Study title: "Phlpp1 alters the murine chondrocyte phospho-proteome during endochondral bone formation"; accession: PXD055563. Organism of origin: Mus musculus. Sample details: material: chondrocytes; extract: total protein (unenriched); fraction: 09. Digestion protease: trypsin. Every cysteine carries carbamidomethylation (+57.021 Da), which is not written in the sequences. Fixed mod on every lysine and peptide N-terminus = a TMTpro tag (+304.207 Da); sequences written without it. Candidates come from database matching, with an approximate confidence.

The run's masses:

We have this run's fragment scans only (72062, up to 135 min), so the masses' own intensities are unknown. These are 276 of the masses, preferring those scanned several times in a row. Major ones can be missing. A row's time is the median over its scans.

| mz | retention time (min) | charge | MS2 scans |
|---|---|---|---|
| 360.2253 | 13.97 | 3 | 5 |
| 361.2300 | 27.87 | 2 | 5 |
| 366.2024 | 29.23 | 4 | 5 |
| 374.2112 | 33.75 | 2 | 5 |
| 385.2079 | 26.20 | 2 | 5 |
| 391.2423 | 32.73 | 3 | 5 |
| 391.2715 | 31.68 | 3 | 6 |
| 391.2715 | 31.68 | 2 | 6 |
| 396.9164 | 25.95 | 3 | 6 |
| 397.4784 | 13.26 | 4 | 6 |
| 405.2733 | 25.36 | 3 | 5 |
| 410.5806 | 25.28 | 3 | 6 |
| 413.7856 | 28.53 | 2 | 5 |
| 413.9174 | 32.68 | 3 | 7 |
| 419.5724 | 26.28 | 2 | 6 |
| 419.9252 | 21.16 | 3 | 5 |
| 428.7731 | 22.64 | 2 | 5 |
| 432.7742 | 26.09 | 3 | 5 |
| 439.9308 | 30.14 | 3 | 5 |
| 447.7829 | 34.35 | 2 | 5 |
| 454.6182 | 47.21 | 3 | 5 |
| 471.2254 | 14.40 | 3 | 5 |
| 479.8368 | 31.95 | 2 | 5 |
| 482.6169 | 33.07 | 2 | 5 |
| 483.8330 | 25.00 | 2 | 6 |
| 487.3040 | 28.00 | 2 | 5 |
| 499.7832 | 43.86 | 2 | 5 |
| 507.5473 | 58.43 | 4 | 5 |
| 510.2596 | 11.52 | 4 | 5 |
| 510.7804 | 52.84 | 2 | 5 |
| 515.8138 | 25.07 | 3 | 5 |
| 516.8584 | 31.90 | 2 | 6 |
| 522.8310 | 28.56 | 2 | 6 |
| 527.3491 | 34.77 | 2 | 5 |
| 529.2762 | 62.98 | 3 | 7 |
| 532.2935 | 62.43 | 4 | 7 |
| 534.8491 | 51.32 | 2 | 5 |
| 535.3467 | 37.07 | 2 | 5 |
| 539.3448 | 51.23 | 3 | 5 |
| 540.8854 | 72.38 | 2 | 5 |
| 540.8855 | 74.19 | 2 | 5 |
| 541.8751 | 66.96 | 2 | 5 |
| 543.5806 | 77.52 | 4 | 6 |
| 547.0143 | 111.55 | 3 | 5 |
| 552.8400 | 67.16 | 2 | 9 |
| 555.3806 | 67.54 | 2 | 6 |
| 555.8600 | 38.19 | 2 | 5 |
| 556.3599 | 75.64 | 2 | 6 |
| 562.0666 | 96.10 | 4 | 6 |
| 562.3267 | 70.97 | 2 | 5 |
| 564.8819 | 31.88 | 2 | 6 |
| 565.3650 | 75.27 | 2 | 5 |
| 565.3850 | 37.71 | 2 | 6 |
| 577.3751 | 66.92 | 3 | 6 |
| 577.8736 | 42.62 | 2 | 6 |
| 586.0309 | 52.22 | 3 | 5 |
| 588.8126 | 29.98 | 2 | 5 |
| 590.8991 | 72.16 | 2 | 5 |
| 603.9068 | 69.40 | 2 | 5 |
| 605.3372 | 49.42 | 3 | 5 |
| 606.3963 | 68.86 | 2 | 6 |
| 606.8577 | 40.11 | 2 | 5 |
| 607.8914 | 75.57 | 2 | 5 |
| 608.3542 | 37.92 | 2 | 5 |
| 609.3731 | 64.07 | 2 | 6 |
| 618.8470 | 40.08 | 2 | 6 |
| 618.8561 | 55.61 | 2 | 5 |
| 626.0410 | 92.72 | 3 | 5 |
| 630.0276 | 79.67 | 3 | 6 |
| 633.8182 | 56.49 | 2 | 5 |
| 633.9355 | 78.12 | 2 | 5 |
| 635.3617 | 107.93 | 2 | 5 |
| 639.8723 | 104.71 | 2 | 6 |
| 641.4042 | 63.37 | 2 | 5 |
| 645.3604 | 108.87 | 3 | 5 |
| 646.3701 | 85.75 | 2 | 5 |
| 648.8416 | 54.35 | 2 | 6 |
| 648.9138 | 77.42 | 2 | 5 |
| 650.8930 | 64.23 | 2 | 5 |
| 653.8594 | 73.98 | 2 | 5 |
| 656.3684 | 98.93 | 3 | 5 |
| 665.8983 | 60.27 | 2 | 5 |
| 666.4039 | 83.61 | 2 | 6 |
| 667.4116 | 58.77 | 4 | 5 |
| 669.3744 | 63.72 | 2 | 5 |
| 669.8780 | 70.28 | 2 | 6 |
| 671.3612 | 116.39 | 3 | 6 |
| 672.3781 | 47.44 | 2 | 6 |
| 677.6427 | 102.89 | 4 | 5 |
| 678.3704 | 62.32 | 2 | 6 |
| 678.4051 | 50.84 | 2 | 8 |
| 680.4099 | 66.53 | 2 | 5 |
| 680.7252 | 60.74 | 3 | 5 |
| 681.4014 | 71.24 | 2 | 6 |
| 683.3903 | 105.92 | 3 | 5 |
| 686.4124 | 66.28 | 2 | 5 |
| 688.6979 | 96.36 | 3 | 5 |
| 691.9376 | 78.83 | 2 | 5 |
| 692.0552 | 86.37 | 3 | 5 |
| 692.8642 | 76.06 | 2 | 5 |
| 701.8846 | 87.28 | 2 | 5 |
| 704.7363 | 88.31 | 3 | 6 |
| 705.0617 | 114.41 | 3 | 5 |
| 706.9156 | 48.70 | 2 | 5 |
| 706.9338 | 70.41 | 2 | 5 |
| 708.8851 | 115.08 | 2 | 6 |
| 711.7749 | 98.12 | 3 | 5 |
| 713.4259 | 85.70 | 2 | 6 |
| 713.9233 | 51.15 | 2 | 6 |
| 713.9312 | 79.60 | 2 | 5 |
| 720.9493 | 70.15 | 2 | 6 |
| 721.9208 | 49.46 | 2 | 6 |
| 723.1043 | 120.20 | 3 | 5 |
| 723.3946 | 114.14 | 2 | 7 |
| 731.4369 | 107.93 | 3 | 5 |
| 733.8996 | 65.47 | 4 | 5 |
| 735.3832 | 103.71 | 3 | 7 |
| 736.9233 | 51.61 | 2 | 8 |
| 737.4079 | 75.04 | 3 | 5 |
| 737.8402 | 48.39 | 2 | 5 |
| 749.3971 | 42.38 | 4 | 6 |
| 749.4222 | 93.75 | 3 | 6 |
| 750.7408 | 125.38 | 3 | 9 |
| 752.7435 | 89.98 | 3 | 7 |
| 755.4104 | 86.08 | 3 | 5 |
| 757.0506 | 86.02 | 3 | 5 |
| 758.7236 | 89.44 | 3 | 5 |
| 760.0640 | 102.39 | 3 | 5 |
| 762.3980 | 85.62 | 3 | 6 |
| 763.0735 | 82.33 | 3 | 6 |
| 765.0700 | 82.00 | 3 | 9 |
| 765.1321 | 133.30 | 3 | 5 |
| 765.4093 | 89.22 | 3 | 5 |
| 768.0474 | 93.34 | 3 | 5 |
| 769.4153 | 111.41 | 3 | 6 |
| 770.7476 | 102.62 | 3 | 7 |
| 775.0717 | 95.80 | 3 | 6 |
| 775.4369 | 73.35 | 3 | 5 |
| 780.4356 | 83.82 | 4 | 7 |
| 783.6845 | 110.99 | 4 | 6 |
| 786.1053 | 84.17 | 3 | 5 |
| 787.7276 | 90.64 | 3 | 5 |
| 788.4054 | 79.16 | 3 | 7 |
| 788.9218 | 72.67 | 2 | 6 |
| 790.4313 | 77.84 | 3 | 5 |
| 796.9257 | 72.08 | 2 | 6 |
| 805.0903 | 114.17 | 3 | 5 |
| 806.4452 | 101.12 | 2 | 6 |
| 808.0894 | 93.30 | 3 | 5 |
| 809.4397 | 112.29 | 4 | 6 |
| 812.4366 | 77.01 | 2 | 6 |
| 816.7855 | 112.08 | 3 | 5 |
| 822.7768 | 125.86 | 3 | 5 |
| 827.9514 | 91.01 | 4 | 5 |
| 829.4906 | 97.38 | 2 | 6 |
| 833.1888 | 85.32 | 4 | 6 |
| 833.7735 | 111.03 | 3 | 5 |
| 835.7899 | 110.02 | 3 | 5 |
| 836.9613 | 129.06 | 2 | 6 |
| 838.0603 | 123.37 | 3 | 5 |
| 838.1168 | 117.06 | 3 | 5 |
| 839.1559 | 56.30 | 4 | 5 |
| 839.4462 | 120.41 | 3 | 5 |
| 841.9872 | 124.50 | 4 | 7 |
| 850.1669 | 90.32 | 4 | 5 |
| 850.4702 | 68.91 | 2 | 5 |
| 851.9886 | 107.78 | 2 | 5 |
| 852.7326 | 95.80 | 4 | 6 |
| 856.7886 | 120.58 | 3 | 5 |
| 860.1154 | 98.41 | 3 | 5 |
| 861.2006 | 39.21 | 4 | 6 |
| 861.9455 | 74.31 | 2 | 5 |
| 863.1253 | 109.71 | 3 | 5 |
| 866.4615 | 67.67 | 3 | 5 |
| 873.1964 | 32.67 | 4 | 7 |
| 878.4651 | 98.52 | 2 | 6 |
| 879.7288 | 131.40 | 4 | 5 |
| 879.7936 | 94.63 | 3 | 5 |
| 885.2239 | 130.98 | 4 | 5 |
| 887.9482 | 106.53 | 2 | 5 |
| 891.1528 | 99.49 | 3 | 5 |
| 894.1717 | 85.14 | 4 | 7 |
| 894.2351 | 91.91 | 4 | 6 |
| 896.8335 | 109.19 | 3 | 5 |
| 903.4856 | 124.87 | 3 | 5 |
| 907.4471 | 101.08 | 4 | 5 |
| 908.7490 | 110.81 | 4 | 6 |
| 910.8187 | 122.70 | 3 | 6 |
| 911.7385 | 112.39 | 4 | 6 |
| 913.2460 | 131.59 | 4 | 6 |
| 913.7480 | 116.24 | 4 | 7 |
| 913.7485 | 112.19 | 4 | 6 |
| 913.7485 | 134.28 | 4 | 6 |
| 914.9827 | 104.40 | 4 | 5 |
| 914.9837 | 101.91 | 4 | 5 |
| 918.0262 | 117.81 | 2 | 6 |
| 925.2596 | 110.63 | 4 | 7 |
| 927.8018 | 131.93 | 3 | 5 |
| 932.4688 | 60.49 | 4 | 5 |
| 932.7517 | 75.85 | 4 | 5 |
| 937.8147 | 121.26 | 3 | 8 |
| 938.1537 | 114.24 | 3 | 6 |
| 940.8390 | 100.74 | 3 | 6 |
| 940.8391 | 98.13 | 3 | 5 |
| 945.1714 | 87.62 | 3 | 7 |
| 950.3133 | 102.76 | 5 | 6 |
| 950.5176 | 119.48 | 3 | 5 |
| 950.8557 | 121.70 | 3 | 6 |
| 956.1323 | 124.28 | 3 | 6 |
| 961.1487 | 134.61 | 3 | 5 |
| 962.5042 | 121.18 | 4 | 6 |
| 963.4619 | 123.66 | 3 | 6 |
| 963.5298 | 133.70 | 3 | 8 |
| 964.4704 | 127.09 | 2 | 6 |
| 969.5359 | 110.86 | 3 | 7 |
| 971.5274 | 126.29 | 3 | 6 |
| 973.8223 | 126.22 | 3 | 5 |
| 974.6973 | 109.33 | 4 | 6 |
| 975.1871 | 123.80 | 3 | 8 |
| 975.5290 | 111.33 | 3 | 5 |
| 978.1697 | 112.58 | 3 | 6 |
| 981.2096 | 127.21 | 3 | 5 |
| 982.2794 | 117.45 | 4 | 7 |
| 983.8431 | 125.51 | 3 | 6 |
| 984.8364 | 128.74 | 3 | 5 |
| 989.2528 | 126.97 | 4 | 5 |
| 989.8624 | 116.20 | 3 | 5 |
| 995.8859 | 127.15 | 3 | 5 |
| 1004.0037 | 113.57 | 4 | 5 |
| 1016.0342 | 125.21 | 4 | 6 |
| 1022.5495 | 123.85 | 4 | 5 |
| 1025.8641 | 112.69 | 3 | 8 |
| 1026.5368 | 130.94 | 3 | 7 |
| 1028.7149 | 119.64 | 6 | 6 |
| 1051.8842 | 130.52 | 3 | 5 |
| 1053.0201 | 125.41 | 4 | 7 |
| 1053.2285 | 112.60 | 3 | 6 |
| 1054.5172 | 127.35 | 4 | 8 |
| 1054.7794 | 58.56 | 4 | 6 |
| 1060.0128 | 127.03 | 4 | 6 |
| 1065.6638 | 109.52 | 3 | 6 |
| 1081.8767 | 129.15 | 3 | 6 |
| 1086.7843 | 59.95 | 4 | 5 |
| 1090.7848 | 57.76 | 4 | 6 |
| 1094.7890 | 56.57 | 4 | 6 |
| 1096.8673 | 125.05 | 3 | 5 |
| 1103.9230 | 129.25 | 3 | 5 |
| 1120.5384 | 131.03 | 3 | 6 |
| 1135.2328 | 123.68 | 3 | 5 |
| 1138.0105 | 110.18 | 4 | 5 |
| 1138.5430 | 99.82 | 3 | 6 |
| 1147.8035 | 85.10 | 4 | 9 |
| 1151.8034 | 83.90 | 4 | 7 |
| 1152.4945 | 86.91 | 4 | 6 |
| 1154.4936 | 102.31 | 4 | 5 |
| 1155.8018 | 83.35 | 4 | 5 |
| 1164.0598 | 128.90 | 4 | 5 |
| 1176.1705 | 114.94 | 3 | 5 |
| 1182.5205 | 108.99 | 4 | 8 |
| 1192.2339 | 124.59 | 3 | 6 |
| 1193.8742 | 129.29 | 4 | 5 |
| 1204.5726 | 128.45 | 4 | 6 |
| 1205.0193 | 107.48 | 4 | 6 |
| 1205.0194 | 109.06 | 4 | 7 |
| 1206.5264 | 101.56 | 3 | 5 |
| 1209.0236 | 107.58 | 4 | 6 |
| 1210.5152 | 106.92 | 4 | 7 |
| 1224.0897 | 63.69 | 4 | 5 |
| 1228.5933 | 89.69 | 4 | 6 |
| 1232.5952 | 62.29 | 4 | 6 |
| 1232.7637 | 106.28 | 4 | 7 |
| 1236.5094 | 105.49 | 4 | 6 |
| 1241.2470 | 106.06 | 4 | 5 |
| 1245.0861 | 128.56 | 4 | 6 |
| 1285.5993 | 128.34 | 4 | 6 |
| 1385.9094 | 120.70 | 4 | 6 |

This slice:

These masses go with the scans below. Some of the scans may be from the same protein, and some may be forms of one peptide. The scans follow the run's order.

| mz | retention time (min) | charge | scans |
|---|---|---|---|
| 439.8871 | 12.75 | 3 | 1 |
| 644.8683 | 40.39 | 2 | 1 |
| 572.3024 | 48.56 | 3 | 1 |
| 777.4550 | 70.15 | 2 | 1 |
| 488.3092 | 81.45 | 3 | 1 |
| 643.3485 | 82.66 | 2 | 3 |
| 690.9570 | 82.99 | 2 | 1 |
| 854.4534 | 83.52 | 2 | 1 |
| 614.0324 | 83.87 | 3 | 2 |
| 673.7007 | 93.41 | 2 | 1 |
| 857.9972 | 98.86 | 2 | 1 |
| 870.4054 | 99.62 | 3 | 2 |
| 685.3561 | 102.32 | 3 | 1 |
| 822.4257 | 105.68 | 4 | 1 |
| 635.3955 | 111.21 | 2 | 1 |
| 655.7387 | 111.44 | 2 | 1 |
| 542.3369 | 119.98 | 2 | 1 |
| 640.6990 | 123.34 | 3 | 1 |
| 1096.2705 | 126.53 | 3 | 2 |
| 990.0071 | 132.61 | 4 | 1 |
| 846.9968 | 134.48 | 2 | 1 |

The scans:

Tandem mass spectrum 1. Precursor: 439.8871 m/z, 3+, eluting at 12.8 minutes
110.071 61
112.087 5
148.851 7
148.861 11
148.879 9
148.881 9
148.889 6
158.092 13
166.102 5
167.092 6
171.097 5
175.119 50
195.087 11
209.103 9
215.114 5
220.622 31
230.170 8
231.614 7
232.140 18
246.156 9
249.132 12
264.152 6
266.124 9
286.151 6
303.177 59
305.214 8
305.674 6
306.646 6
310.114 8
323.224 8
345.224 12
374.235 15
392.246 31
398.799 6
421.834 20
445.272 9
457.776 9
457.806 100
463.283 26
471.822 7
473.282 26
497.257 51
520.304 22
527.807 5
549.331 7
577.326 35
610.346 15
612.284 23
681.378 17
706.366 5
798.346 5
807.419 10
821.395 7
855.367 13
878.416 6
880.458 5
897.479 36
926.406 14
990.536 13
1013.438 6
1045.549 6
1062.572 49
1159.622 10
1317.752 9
Possible sequences: unknown

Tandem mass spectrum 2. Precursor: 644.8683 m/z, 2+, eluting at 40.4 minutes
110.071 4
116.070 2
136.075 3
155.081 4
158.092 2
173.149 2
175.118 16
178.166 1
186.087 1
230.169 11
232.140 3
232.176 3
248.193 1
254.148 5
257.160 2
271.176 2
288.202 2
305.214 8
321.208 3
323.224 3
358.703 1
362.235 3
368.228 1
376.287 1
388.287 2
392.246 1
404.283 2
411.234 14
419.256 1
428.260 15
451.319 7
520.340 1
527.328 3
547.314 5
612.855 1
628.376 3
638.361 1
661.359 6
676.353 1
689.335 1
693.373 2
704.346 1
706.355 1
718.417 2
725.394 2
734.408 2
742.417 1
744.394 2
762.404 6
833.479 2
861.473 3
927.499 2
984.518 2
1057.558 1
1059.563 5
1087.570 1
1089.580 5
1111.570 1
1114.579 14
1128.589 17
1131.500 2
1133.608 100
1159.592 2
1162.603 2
Possible sequences:
1. GGQNTVPGVR (prob. 99%)
Source protein: Hyaluronan and proteoglycan link protein 1 (Hapln1, Q9QUP5)
Labelled peaks:
  158.092 y1-NH3
  175.118 y1
  254.148 VPG internal
  257.160 y2-NH3
  305.214 whole tag
  362.235 b1
  411.234 y4-NH3
  419.256 b2
  428.260 y4
  527.328 y5
  547.314 b3
  628.376 y6
  661.359 b4
  725.394 y7-NH3
  734.408 a5
  742.417 y7
  744.394 b5-H2O
  762.404 b5
  833.479 a6
  861.473 b6
  927.499 y9

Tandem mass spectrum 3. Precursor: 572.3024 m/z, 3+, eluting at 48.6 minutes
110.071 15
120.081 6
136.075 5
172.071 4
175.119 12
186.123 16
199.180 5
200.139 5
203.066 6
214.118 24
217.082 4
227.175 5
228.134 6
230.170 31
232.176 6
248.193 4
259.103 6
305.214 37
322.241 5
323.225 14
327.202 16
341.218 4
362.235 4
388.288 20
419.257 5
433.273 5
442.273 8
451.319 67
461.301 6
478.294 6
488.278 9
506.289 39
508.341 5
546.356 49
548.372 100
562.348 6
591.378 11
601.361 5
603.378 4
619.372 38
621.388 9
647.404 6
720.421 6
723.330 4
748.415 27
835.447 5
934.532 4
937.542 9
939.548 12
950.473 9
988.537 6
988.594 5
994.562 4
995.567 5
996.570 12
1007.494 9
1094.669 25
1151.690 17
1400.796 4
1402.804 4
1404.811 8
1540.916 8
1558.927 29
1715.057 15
Possible sequences:
1. GGSLESDGCPK (prob. 99%)
Source protein: Methyl-CpG-binding protein 2 (Mecp2, Q9Z2D6)
Labelled peaks:
  305.214 whole tag
  362.235 b1
  419.257 b2
  451.319 y1
  478.294 a3
  488.278 b3-H2O
  506.289 b3
  548.372 y2
  591.378 a4
  601.361 b4-H2O
  619.372 b4
  720.421 a5
  748.415 b5
  835.447 b6
  950.473 b7
  1007.494 b8

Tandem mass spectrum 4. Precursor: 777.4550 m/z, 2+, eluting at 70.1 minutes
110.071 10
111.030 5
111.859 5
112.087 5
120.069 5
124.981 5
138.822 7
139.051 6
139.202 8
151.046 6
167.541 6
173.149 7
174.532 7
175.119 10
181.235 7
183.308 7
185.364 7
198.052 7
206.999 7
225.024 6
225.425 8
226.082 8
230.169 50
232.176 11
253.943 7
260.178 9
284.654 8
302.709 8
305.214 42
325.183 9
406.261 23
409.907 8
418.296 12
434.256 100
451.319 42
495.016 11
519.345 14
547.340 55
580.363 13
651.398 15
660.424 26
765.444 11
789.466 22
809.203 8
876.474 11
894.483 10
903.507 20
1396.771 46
Possible sequences:
1. ELLENAEK (prob. 95%)
Source protein: Glypican-6 (Gpc6, Q9R087) (or a close relative)
Labelled peaks:
  305.214 whole tag
  406.261 a1
  434.256 b1
  451.319 y1
  519.345 a2
  547.340 b2
  580.363 y2
  651.398 y3
  660.424 b3
  765.444 y4
  789.466 b4
  876.474 y5-H2O
  894.483 y5
  903.507 b5

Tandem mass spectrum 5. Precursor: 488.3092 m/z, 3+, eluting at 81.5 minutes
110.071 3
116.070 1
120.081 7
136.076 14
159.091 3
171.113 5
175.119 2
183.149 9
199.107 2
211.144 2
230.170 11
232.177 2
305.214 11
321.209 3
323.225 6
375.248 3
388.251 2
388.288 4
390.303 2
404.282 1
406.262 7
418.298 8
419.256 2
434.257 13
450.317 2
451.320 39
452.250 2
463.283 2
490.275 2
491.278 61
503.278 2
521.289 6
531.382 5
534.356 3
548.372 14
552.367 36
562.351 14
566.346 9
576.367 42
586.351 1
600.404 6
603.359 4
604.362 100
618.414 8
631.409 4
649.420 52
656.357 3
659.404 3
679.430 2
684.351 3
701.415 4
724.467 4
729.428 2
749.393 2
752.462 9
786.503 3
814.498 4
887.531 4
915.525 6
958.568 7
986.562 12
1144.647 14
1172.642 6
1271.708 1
Possible sequences:
1. EGIPLPTK (prob. 99%)
Source protein: Large ribosomal subunit protein uL11m (Mrpl11, Q9CQF0)
Labelled peaks:
  171.113 GI internal
  183.149 IP-CO internal
  199.107 PT internal
  211.144 IP internal
  305.214 whole tag
  406.262 a1
  434.257 b1
  451.320 y1
  463.283 a2
  491.278 b2
  534.356 y2-H2O
  552.367 y2
  576.367 a3
  586.351 b3-H2O
  604.362 b3
  631.409 y3-H2O
  649.420 y3
  701.415 b4
  786.503 a5
  814.498 b5

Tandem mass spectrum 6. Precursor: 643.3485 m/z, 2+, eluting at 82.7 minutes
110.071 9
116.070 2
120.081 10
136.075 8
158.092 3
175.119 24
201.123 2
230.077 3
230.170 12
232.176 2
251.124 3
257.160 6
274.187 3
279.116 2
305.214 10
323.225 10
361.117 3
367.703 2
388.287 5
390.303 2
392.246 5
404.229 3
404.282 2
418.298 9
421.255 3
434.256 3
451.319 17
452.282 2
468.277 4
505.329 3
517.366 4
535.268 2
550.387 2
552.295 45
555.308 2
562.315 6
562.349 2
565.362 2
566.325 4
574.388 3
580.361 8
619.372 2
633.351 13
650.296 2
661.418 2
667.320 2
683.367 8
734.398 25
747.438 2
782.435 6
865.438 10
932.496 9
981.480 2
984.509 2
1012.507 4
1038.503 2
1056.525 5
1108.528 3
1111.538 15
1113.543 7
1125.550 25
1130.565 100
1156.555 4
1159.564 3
Possible sequences:
1. SLNDMFVR (prob. 99%)
Source protein: Glypican-6 (Gpc6, Q9R087)
Labelled peaks:
  120.081 imm(F)
  158.092 y1-NH3
  175.119 y1
  257.160 y2-NH3
  274.187 y2
  305.214 whole tag
  361.117 NDM internal
  392.246 b1
  404.229 y3-NH3
  421.255 y3
  505.329 b2
  535.268 y4-NH3
  552.295 y4
  619.372 b3
  650.296 y5-NH3
  667.320 y5
  734.398 b4
  865.438 b5
  984.509 a6
  1012.507 b6

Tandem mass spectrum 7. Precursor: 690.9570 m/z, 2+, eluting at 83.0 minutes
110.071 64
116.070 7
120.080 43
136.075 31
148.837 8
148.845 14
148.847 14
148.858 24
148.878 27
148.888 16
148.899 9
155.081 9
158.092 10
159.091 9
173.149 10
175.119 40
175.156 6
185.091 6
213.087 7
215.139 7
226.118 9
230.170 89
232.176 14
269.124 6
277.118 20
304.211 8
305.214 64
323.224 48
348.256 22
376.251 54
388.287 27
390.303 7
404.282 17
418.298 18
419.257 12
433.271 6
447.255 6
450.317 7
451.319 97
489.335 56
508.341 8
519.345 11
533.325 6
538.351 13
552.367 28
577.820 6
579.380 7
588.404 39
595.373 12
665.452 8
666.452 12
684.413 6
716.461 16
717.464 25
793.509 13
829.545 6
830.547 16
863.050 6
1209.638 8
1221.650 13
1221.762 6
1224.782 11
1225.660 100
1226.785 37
Possible sequences:
1. ALVQLTK (prob. 98%)
Source protein: Gem (Nuclear organelle) associated protein 4 (Gemin4, Q6P6L6)
Labelled peaks:
  305.214 whole tag
  348.256 a1
  376.251 b1
  451.319 y1
  489.335 b2
  552.367 y2
  588.404 b3
  665.452 y3
  716.461 b4
  793.509 y4
  829.545 b5

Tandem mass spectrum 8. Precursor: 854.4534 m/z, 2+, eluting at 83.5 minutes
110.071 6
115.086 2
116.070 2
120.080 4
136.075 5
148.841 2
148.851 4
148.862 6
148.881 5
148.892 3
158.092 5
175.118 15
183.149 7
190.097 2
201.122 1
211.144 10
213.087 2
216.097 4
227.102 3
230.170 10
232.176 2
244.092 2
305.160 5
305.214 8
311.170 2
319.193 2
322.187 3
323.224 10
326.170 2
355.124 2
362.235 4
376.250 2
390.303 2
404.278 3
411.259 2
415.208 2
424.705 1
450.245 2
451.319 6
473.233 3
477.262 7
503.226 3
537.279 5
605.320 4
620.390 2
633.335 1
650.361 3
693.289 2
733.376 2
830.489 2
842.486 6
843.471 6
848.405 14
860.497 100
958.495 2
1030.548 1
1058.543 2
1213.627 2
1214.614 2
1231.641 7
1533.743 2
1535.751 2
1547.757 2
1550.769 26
Possible sequences:
1. GDQQDPLLSQFR (prob. 99%)
Source protein: Gem (Nuclear organelle) associated protein 4 (Gemin4, Q6P6L6)
Labelled peaks:
  120.080 imm(F)
  158.092 y1-NH3
  175.118 y1
  183.149 PL-CO internal
  201.122 LS internal
  211.144 PL internal
  213.087 DP internal
  216.097 SQ internal
  244.092 DQ internal
  305.160 y2-NH3
  305.214 whole tag
  322.187 y2
  326.170 DPL internal
  362.235 b1
  411.259 PLLS internal
  450.245 y3
  477.262 b2
  537.279 y4
  605.320 b3
  633.335 y5-NH3
  650.361 y5
  733.376 b4
  842.486 y7-H2O
  843.471 y7-NH3
  848.405 b5
  860.497 y7
  958.495 y8-NH3
  1030.548 a7
  1058.543 b7
  1213.627 y10-H2O
  1214.614 y10-NH3
  1231.641 y10

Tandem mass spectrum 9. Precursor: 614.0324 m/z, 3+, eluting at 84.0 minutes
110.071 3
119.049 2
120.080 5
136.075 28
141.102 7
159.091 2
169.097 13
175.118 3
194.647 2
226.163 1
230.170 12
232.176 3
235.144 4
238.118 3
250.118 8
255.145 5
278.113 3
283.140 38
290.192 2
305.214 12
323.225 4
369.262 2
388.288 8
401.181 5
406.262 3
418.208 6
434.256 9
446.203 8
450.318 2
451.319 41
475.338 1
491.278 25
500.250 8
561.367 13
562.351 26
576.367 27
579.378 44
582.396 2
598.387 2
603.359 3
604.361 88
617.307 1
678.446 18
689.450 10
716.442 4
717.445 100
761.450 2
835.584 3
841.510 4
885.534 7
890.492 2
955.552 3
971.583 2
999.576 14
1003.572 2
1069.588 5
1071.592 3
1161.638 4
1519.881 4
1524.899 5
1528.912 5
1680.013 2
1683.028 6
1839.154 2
Possible sequences:
1. EGIIPANYVQK (prob. 99%)
Source protein: Tyrosine-protein kinase CSK (Csk, P41241)
Labelled peaks:
  136.075 imm(Y)
  141.102 PA-CO internal
  169.097 PA internal
  226.163 y1 2+
  250.118 NY-CO internal
  278.113 NY internal
  283.140 PAN internal
  290.192 y2 2+
  305.214 whole tag
  406.262 a1
  434.256 b1
  446.203 PANY internal
  451.319 y1
  491.278 b2
  561.367 y2-H2O
  562.351 y2-NH3
  576.367 a3
  579.378 y2
  604.361 b3
  678.446 y3
  689.450 a4
  717.445 b4
  841.510 y4
  885.534 b6
  955.552 y5
  971.583 a7
  999.576 b7

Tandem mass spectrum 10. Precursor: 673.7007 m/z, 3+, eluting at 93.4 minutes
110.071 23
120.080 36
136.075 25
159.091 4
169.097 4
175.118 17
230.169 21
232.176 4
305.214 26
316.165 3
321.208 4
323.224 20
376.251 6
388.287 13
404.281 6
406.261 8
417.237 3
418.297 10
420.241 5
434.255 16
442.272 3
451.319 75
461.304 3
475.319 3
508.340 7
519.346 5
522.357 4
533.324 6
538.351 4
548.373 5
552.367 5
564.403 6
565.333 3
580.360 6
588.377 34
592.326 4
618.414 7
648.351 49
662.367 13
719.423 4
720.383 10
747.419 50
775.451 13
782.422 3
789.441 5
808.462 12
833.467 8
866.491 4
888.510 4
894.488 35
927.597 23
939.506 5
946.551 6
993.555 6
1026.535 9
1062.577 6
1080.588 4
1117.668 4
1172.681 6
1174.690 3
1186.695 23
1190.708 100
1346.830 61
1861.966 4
Possible sequences:
1. EVDVFVSMGYHK (prob. 99%)
Source protein: Hyaluronan and proteoglycan link protein 1 (Hapln1, Q9QUP5)
Labelled peaks:
  110.071 imm(H)
  120.080 imm(F)
  136.075 imm(Y)
  305.214 whole tag
  406.261 a1
  434.255 b1
  451.319 y1
  533.324 b2
  588.377 y2
  648.351 b3
  719.423 a4
  747.419 b4
  808.462 y4
  866.491 a5
  894.488 b5
  939.506 y5
  993.555 b6
  1026.535 y6
  1062.577 b7-H2O
  1080.588 b7

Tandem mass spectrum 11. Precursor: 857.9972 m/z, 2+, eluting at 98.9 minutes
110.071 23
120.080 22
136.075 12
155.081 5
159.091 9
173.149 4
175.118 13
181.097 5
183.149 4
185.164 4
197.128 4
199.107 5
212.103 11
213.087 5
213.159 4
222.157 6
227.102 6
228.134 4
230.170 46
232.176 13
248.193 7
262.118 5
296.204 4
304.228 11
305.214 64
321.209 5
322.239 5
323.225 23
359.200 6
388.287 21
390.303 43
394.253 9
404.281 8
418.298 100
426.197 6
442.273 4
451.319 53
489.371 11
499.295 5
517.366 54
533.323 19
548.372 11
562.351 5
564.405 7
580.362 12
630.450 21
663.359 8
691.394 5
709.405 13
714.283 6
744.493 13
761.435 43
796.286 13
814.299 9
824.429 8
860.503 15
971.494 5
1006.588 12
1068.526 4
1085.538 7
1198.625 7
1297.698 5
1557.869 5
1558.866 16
Possible sequences:
1. LVLNFDEEK (prob. 99%)
Source protein: Nucleolar protein 12 (Nol12, Q8BG17)
Labelled peaks:
  120.080 imm(F)
  185.164 VL-CO internal
  213.159 VL internal
  228.134 LN internal
  262.118 NF internal
  305.214 whole tag
  390.303 a1
  418.298 b1
  451.319 y1
  489.371 a2
  517.366 b2
  562.351 y2-H2O
  580.362 y2
  630.450 b3
  691.394 y3-H2O
  709.405 y3
  744.493 b4
  824.429 y4
  971.494 y5
  1006.588 b6
  1085.538 y6
  1198.625 y7
  1297.698 y8

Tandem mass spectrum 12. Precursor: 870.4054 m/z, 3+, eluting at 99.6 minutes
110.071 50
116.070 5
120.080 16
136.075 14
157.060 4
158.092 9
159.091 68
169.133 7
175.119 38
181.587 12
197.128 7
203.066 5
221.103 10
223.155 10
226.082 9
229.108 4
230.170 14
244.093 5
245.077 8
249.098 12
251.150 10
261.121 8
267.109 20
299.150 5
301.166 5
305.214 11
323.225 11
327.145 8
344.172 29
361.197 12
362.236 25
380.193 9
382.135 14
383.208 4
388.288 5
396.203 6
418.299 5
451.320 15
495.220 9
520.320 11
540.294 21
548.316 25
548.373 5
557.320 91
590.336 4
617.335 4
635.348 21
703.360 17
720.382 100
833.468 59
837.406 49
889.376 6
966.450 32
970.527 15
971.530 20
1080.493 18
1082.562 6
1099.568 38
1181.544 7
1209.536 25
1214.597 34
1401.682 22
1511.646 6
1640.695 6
Possible sequences:
1. GWSSDENEWDEHLYPVWR (prob. 99%)
Source protein: Transmembrane glycoprotein NMB (Gpnmb, Q99P91)
Labelled peaks:
  110.071 imm(H)
  136.075 imm(Y)
  158.092 y1-NH3
  159.091 imm(W)
  169.133 PV-CO internal
  175.119 y1
  197.128 PV internal
  203.066 SD internal
  223.155 HL-CO internal
  226.082 EN-H2O internal
  244.093 EN internal
  245.077 DE internal
  249.098 EH-H2O internal
  251.150 HL internal
  267.109 EH internal
  305.214 whole tag
  344.172 y2-NH3
  361.197 y2
  362.236 b1
  380.193 EHL internal
  382.135 DEH internal
  383.208 PVW internal
  495.220 DEHL internal
  520.320 a2
  540.294 y4-NH3
  548.316 b2
  557.320 y4
  617.335 b3-H2O
  635.348 b3
  703.360 y5-NH3
  720.382 y5
  833.468 y6
  837.406 b5
  966.450 b6
  970.527 y7
  1080.493 b7
  1099.568 y8
  1181.544 a8
  1209.536 b8
  1214.597 y9

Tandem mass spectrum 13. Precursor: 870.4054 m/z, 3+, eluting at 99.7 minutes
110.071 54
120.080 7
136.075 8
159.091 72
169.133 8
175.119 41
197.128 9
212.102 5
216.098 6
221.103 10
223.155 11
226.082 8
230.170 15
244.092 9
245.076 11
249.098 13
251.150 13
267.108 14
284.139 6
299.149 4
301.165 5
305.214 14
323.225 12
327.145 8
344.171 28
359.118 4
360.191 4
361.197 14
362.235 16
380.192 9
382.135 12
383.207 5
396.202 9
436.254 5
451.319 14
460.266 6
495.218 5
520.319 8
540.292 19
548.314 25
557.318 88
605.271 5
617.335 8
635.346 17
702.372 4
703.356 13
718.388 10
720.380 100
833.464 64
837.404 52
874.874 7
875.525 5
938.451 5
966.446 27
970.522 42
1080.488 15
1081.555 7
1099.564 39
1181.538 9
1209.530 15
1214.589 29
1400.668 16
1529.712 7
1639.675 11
The same precursor as scan 12 and at about the same time. Shared peaks include scan 12's y1, y2, y4, y5, y6, y7, y8 and y9.
Possible sequences:
1. GWSSDENEWDEHLYPVWR (prob. 99%)
Source protein: Transmembrane glycoprotein NMB (Gpnmb, Q99P91)
Labelled peaks:
  110.071 imm(H)
  136.075 imm(Y)
  159.091 imm(W)
  169.133 PV-CO internal
  175.119 y1
  197.128 PV internal
  216.098 EN-CO internal
  223.155 HL-CO internal
  226.082 EN-H2O internal
  244.092 EN internal
  245.076 DE internal
  249.098 EH-H2O internal
  251.150 HL internal
  267.108 EH internal
  305.214 whole tag
  344.171 y2-NH3
  359.118 DEN internal
  360.191 YPV internal
  361.197 y2
  362.235 b1
  380.192 EHL internal
  382.135 DEH internal
  383.207 PVW internal
  460.266 y3
  495.218 DEHL internal
  520.319 a2
  540.292 y4-NH3
  548.314 b2
  557.318 y4
  617.335 b3-H2O
  635.346 b3
  703.356 y5-NH3
  720.380 y5
  833.464 y6
  837.404 b5
  938.451 a6
  966.446 b6
  970.522 y7
  1080.488 b7
  1081.555 y8-H2O
  1099.564 y8
  1181.538 a8
  1209.530 b8
  1214.589 y9
  1400.668 y10
  1529.712 y11
  1639.675 b11

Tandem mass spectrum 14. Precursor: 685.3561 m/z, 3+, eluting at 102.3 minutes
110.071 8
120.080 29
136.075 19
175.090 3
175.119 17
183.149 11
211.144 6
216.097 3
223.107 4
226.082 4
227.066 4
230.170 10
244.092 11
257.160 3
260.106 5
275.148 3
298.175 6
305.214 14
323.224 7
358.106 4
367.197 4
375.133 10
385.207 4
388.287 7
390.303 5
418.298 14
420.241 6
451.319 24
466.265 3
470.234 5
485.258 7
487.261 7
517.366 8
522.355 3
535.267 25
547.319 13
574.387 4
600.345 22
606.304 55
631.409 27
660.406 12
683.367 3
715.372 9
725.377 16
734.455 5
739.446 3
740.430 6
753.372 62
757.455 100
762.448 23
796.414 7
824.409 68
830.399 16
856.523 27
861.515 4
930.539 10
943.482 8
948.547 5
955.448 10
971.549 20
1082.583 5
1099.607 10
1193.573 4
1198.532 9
Possible sequences:
1. DDAFAMQDVPLSSVVR (prob. 99%)
Source protein: Large ribosomal subunit protein uL11m (Mrpl11, Q9CQF0)
Labelled peaks:
  120.080 imm(F)
  175.119 y1
  183.149 PL-CO internal
  211.144 PL internal
  216.097 QD-CO internal
  244.092 QD internal
  257.160 y2-NH3
  260.106 MQ internal
  298.175 PLS internal
  305.214 whole tag
  375.133 MQD internal
  385.207 PLSS internal
  420.241 b1
  535.267 b2
  547.319 y5
  606.304 b3
  660.406 y6
  725.377 a4
  739.446 y7-H2O
  740.430 y7-NH3
  753.372 b4
  757.455 y7
  796.414 a5
  824.409 b5
  856.523 y8
  955.448 b6
  971.549 y9
  1082.583 y10-NH3
  1099.607 y10
  1198.532 b8

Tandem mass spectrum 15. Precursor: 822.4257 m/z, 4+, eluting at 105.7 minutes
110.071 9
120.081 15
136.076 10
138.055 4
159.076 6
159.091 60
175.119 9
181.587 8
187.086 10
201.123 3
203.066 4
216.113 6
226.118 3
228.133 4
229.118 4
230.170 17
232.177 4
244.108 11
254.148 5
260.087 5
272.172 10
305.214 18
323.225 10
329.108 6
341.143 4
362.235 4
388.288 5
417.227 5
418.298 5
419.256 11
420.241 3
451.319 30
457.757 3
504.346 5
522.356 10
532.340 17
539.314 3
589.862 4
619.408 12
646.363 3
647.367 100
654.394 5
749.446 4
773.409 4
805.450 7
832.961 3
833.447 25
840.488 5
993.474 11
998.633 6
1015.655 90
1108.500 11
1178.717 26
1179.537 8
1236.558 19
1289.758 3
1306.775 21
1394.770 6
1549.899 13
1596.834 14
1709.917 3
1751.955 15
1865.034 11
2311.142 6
Possible sequences:
1. GGLDWCN[+0.9840]AGWLSDGSVQYPITKPR (prob. 99%)
Source protein: Hyaluronan and proteoglycan link protein 1 (Hapln1, Q9QUP5)
Labelled peaks:
  136.076 imm(Y)
  159.091 imm(W)
  175.119 y1
  201.123 LS internal
  203.066 SD internal
  216.113 GW-CO internal
  228.133 VQ internal
  229.118 LD internal
  244.108 GW internal
  260.087 SDG internal
  272.172 y2
  305.214 whole tag
  362.235 b1
  419.256 b2
  504.346 a3
  532.340 b3
  589.862 y7 2+
  647.367 b4
  805.450 a5
  832.961 y12 2+
  833.447 b5
  993.474 b6
  998.633 y6-NH3
  1015.655 y6
  1108.500 b7
  1178.717 y7
  1179.537 b8
  1236.558 b9
  1289.758 y8-NH3
  1306.775 y8
  1549.899 y11
  1751.955 y13
  1865.034 y14

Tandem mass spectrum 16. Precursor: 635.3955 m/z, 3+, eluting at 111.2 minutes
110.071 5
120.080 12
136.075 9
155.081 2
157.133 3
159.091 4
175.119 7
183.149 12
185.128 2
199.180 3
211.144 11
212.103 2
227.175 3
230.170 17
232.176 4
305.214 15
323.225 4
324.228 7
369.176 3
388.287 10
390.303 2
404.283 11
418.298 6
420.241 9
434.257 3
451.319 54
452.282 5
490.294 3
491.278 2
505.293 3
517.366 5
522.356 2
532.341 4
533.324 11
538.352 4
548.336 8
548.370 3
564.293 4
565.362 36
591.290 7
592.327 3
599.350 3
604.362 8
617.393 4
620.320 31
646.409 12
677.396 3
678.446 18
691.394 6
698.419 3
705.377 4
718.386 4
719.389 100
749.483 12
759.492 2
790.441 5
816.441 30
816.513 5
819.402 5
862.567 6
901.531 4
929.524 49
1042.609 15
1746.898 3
Possible sequences:
1. DAEVPIILAINK (prob. 99%)
Source protein: Translation initiation factor IF-2, mitochondrial (Mtif2, Q91YJ5)
Labelled peaks:
  157.133 LA-CO internal
  183.149 PI-CO internal
  185.128 LA internal
  199.180 II-CO internal
  211.144 PI internal
  227.175 II internal
  305.214 whole tag
  324.228 PII internal
  420.241 b1
  451.319 y1
  491.278 b2
  548.336 y2-NH3
  565.362 y2
  592.327 a3
  620.320 b3
  678.446 y3
  691.394 a4
  719.389 b4
  749.483 y4
  816.441 b5
  862.567 y5
  901.531 a6
  929.524 b6
  1042.609 b7

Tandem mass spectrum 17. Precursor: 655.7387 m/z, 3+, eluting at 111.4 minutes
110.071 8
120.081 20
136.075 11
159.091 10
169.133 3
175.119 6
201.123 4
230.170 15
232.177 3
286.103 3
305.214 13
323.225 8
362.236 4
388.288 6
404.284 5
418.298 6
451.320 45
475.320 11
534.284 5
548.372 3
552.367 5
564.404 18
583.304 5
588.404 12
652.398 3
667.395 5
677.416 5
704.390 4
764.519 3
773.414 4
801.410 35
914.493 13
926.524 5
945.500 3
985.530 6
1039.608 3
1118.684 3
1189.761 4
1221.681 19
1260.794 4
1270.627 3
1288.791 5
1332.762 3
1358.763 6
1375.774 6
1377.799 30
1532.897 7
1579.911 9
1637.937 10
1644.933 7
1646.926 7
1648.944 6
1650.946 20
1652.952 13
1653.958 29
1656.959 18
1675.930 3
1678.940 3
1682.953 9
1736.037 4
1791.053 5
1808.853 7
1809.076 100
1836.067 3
Possible sequences: no confident match

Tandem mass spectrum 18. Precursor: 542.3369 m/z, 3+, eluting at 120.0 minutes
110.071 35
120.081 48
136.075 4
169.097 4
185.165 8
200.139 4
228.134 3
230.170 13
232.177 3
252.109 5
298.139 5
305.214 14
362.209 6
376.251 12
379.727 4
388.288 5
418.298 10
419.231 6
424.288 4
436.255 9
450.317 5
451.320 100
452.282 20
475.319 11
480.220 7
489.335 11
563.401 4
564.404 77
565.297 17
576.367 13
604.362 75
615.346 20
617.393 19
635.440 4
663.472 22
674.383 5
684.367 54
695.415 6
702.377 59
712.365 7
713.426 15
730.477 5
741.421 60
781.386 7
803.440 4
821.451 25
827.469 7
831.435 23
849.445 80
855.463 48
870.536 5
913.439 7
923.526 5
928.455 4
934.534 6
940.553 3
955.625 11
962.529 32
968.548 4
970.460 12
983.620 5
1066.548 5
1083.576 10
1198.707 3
Possible sequences:
1. FYSFLVLK (prob. 99%)
Source protein: Double-strand-break repair protein rad21 homolog (Rad21, Q61550)
Labelled peaks:
  120.081 imm(F)
  136.075 imm(Y)
  305.214 whole tag
  424.288 a1
  451.320 y1
  452.282 b1
  564.404 y2
  615.346 b2
  663.472 y3
  674.383 a3
  684.367 b3-H2O
  702.377 b3
  821.451 a4
  831.435 b4-H2O
  849.445 b4
  934.534 a5
  962.529 b5

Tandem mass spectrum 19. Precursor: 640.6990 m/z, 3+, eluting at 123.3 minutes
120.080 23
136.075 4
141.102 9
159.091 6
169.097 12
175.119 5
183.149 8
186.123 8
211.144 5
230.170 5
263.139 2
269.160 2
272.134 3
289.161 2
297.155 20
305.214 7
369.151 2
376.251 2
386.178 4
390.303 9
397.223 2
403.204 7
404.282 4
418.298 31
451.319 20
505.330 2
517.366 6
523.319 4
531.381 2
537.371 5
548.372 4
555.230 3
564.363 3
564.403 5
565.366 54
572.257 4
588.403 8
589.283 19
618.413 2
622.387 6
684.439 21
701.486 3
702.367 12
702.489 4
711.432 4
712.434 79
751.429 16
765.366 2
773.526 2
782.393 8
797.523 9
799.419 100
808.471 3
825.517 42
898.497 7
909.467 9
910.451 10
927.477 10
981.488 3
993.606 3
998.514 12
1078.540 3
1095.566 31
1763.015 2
Possible sequences:
1. LFFLPAQPLWNNR (prob. 99%)
Source protein: Double-strand-break repair protein rad21 homolog (Rad21, Q61550)
Labelled peaks:
  120.080 imm(F)
  141.102 PA-CO internal
  159.091 imm(W)
  169.097 PA internal
  175.119 y1
  183.149 LP-CO internal
  211.144 LP internal
  272.134 y2-NH3
  289.161 y2
  297.155 PAQ internal
  305.214 whole tag
  386.178 y3-NH3
  390.303 a1
  397.223 PLW internal
  403.204 y3
  418.298 b1
  537.371 a2
  565.366 b2
  572.257 y4-NH3
  589.283 y4
  684.439 a3
  702.367 y5
  712.434 b3
  782.393 y6-NH3
  797.523 a4
  799.419 y6
  825.517 b4
  910.451 y7-NH3
  927.477 y7
  981.488 y8-NH3
  993.606 b6
  998.514 y8
  1078.540 y9-NH3
  1095.566 y9
Probably mixed in: AFVEFLTDEIK, charge 3, m/z 640.70; its peaks: y1 451.319, b2 523.319, y2 564.403, b3 622.387, b4 751.429, y4 808.471, b5 898.497

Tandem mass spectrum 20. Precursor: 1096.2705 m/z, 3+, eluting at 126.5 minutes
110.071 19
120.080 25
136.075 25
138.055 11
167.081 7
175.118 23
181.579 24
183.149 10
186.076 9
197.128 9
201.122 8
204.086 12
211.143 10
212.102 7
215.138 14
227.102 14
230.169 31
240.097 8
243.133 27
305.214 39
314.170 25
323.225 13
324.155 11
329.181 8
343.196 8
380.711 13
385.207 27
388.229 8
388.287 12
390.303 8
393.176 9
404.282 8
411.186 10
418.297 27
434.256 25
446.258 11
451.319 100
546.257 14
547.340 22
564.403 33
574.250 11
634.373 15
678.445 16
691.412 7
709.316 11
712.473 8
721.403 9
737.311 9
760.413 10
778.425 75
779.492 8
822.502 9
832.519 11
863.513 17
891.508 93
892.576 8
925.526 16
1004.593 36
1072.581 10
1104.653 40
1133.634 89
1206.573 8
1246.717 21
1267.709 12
Possible sequences:
1. EISSGLLEIISPPESYYPDLTNLK (prob. 99%)
Source protein: Alpha-1,3-mannosyl-glycoprotein 4-beta-N-acetylglucosaminyltransferase A (Mgat4a, Q812G0)
Labelled peaks:
  136.075 imm(Y)
  197.128 LT-H2O internal
  201.122 IS internal
  215.138 LT internal
  227.102 PE internal
  243.133 LE internal
  305.214 whole tag
  324.155 PPE internal
  329.181 LTN internal
  411.186 SPPE internal
  434.256 b1
  451.319 y1
  547.340 b2
  564.403 y2
  574.250 PPESY internal
  634.373 b3
  678.445 y3
  721.403 b4
  737.311 PPESYY internal
  760.413 b5-H2O
  778.425 b5
  779.492 y4
  863.513 a6
  891.508 b6
  892.576 y5
  1004.593 b7
  1104.653 y7
  1133.634 b8
  1246.717 b9
  1267.709 y8

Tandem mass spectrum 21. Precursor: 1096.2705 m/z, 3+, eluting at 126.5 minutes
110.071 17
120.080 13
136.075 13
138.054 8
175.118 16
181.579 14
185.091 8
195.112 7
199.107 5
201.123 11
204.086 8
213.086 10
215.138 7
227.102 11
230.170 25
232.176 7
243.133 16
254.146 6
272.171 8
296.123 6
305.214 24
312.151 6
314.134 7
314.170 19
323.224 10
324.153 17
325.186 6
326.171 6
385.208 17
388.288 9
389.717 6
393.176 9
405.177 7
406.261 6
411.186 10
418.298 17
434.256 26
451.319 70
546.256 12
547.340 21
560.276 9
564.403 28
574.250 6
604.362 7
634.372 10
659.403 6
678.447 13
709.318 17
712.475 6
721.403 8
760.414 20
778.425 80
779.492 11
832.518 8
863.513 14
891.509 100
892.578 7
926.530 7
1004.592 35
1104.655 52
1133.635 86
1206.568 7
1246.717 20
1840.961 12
The same precursor as scan 20 and at about the same time. The peaks in common include that scan's b8, b9, y1, y2, y3, y4, y5 and y7.
Possible sequences:
1. EISSGLLEIISPPESYYPDLTNLK (prob. 99%)
Source protein: Alpha-1,3-mannosyl-glycoprotein 4-beta-N-acetylglucosaminyltransferase A (Mgat4a, Q812G0)
Labelled peaks:
  136.075 imm(Y)
  185.091 SP internal
  195.112 PP internal
  199.107 PE-CO internal
  201.123 IS internal
  213.086 PD internal
  215.138 LT internal
  227.102 PE internal
  243.133 LE internal
  296.123 PES-H2O internal
  305.214 whole tag
  314.134 PES internal
  324.153 PPE internal
  326.171 PDL internal
  406.261 a1
  411.186 SPPE internal
  434.256 b1
  451.319 y1
  547.340 b2
  564.403 y2
  574.250 PPESY internal
  634.372 b3
  678.447 y3
  721.403 b4
  760.414 b5-H2O
  778.425 b5
  779.492 y4
  863.513 a6
  891.509 b6
  892.578 y5
  1004.592 b7
  1104.655 y7
  1133.635 b8
  1246.717 b9
  1840.961 y13

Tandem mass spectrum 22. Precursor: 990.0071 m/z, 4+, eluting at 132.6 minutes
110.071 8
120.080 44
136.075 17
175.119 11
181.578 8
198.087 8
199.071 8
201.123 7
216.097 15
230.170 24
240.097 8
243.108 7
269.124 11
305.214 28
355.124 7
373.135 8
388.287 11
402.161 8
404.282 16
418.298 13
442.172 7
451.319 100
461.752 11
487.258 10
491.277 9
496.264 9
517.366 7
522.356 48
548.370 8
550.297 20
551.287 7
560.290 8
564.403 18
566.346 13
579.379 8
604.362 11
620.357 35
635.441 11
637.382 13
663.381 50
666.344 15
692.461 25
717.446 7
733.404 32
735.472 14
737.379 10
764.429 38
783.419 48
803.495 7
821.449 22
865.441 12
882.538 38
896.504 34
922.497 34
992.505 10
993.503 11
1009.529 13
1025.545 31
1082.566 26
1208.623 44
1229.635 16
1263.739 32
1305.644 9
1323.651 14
Possible sequences:
1. LSDYLEGFQEDLNTTFNQLAQSTSEQGLAK with an M+1 precursor (prob. 85%)
2. something unlisted (prob. 15%)
Source protein: Gem (Nuclear organelle) associated protein 4 (Gemin4, Q6P6L6)
Labelled peaks:
  120.080 imm(F)
  136.075 imm(Y)
  305.214 whole tag
  355.124 QED-H2O internal
  373.135 QED internal
  402.161 SEQG internal
  418.298 b1
  451.319 y1
  522.356 y2
  620.357 b3
  635.441 y3
  692.461 y4
  783.419 b4
  803.495 y5-NH3
  896.504 b5
  1025.545 b6
  1082.566 b7
  1229.635 b8

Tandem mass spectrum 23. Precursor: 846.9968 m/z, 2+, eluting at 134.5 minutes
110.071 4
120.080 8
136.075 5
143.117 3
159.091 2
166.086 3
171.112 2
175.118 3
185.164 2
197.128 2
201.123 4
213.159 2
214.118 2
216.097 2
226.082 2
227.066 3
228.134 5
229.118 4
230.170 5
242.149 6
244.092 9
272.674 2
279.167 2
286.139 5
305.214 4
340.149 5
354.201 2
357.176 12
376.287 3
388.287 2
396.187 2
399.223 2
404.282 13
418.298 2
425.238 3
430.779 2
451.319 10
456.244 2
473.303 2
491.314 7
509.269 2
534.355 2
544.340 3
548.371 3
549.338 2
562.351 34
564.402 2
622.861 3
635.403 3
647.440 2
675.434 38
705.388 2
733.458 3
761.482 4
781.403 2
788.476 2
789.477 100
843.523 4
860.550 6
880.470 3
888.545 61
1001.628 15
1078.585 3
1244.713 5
Possible sequences:
1. VSALNVLQDLGLF (prob. 99%)
Source protein: Electrogenic aspartate/glutamate antiporter SLC25A12, mitochondrial (Slc25a12, Q8BH59)
Labelled peaks:
  120.080 imm(F)
  143.117 LG-CO internal
  166.086 y1
  171.112 LG internal
  185.164 VL-CO internal
  201.123 DL-CO internal
  213.159 VL internal
  214.118 NV internal
  216.097 QD-CO internal
  228.134 LN internal
  229.118 DL internal
  242.149 LQ internal
  244.092 QD internal
  279.167 y2
  286.139 DLG internal
  305.214 whole tag
  357.176 LQD internal
  376.287 a1
  399.223 DLGL internal
  404.282 b1
  456.244 VLQD internal
  473.303 b2-H2O
  491.314 b2
  534.355 a3
  544.340 b3-H2O
  562.351 b3
  647.440 a4
  675.434 b4
  761.482 a5
  789.477 b5
  860.550 a6
  888.545 b6
  1001.628 b7
  1244.713 b9

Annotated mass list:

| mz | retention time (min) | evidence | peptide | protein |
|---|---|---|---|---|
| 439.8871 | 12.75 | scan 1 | unknown | - |
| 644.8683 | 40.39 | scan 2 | GGQNTVPGVR | Hapln1 |
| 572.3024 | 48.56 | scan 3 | GGSLESDGCPK | Mecp2 |
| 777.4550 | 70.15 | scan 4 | ELLENAEK | Gpc6 (or a close relative) |
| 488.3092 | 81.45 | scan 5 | EGIPLPTK | Mrpl11 |
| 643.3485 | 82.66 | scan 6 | SLNDMFVR | Gpc6 |
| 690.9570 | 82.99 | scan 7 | ALVQLTK | Gemin4 |
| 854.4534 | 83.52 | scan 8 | GDQQDPLLSQFR | Gemin4 |
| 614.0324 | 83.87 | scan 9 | EGIIPANYVQK | Csk |
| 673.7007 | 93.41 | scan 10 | EVDVFVSMGYHK | Hapln1 |
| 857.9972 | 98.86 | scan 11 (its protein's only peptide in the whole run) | LVLNFDEEK | Nol12 (rests on one peptide) |
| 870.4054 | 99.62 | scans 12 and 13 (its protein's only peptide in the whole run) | GWSSDENEWDEHLYPVWR | Gpnmb (rests on one peptide) |
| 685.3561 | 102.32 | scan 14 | DDAFAMQDVPLSSVVR | Mrpl11 |
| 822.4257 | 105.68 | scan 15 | GGLDWCN[+0.9840]AGWLSDGSVQYPITKPR | Hapln1 |
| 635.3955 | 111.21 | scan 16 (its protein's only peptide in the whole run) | DAEVPIILAINK | Mtif2 (rests on one peptide) |
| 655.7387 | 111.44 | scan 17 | unknown | - |
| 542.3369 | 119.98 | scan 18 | FYSFLVLK | Rad21 |
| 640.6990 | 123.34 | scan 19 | LFFLPAQPLWNNR | Rad21 |
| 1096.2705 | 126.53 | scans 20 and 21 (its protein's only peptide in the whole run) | EISSGLLEIISPPESYYPDLTNLK | Mgat4a (rests on one peptide) |
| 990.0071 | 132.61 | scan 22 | LSDYLEGFQEDLNTTFNQLAQSTSEQGLAK with an M+1 precursor | Gemin4 |
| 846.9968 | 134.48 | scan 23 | VSALNVLQDLGLF | Slc25a12 |

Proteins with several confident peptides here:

- Scans 2, 10 and 15: 3 peptides of Hyaluronan and proteoglycan link protein 1 (Hapln1, Q9QUP5). These scans cover residues 93-104, 202-225 and 229-238 of its 356 residues.
- Scans 4 and 6: 2 peptides of Glypican-6 (Gpc6, Q9R087). These scans cover residues 111-126 of its 555 residues. 1 of the peptides could also come from a close relative.
- Scans 5 and 14: 2 peptides of Large ribosomal subunit protein uL11m (Mrpl11, Q9CQF0). These scans cover residues 62-69 and 127-142 of its 192 residues.
- Scans 7, 8 and 22: 3 peptides of Gem (Nuclear organelle) associated protein 4 (Gemin4, Q6P6L6). These scans cover residues 30-36, 172-183 and 515-544 of its 1058 residues.
- Scans 18 and 19: 2 peptides of Double-strand-break repair protein rad21 homolog (Rad21, Q61550). These scans cover residues 372-384 and 601-608 of its 635 residues.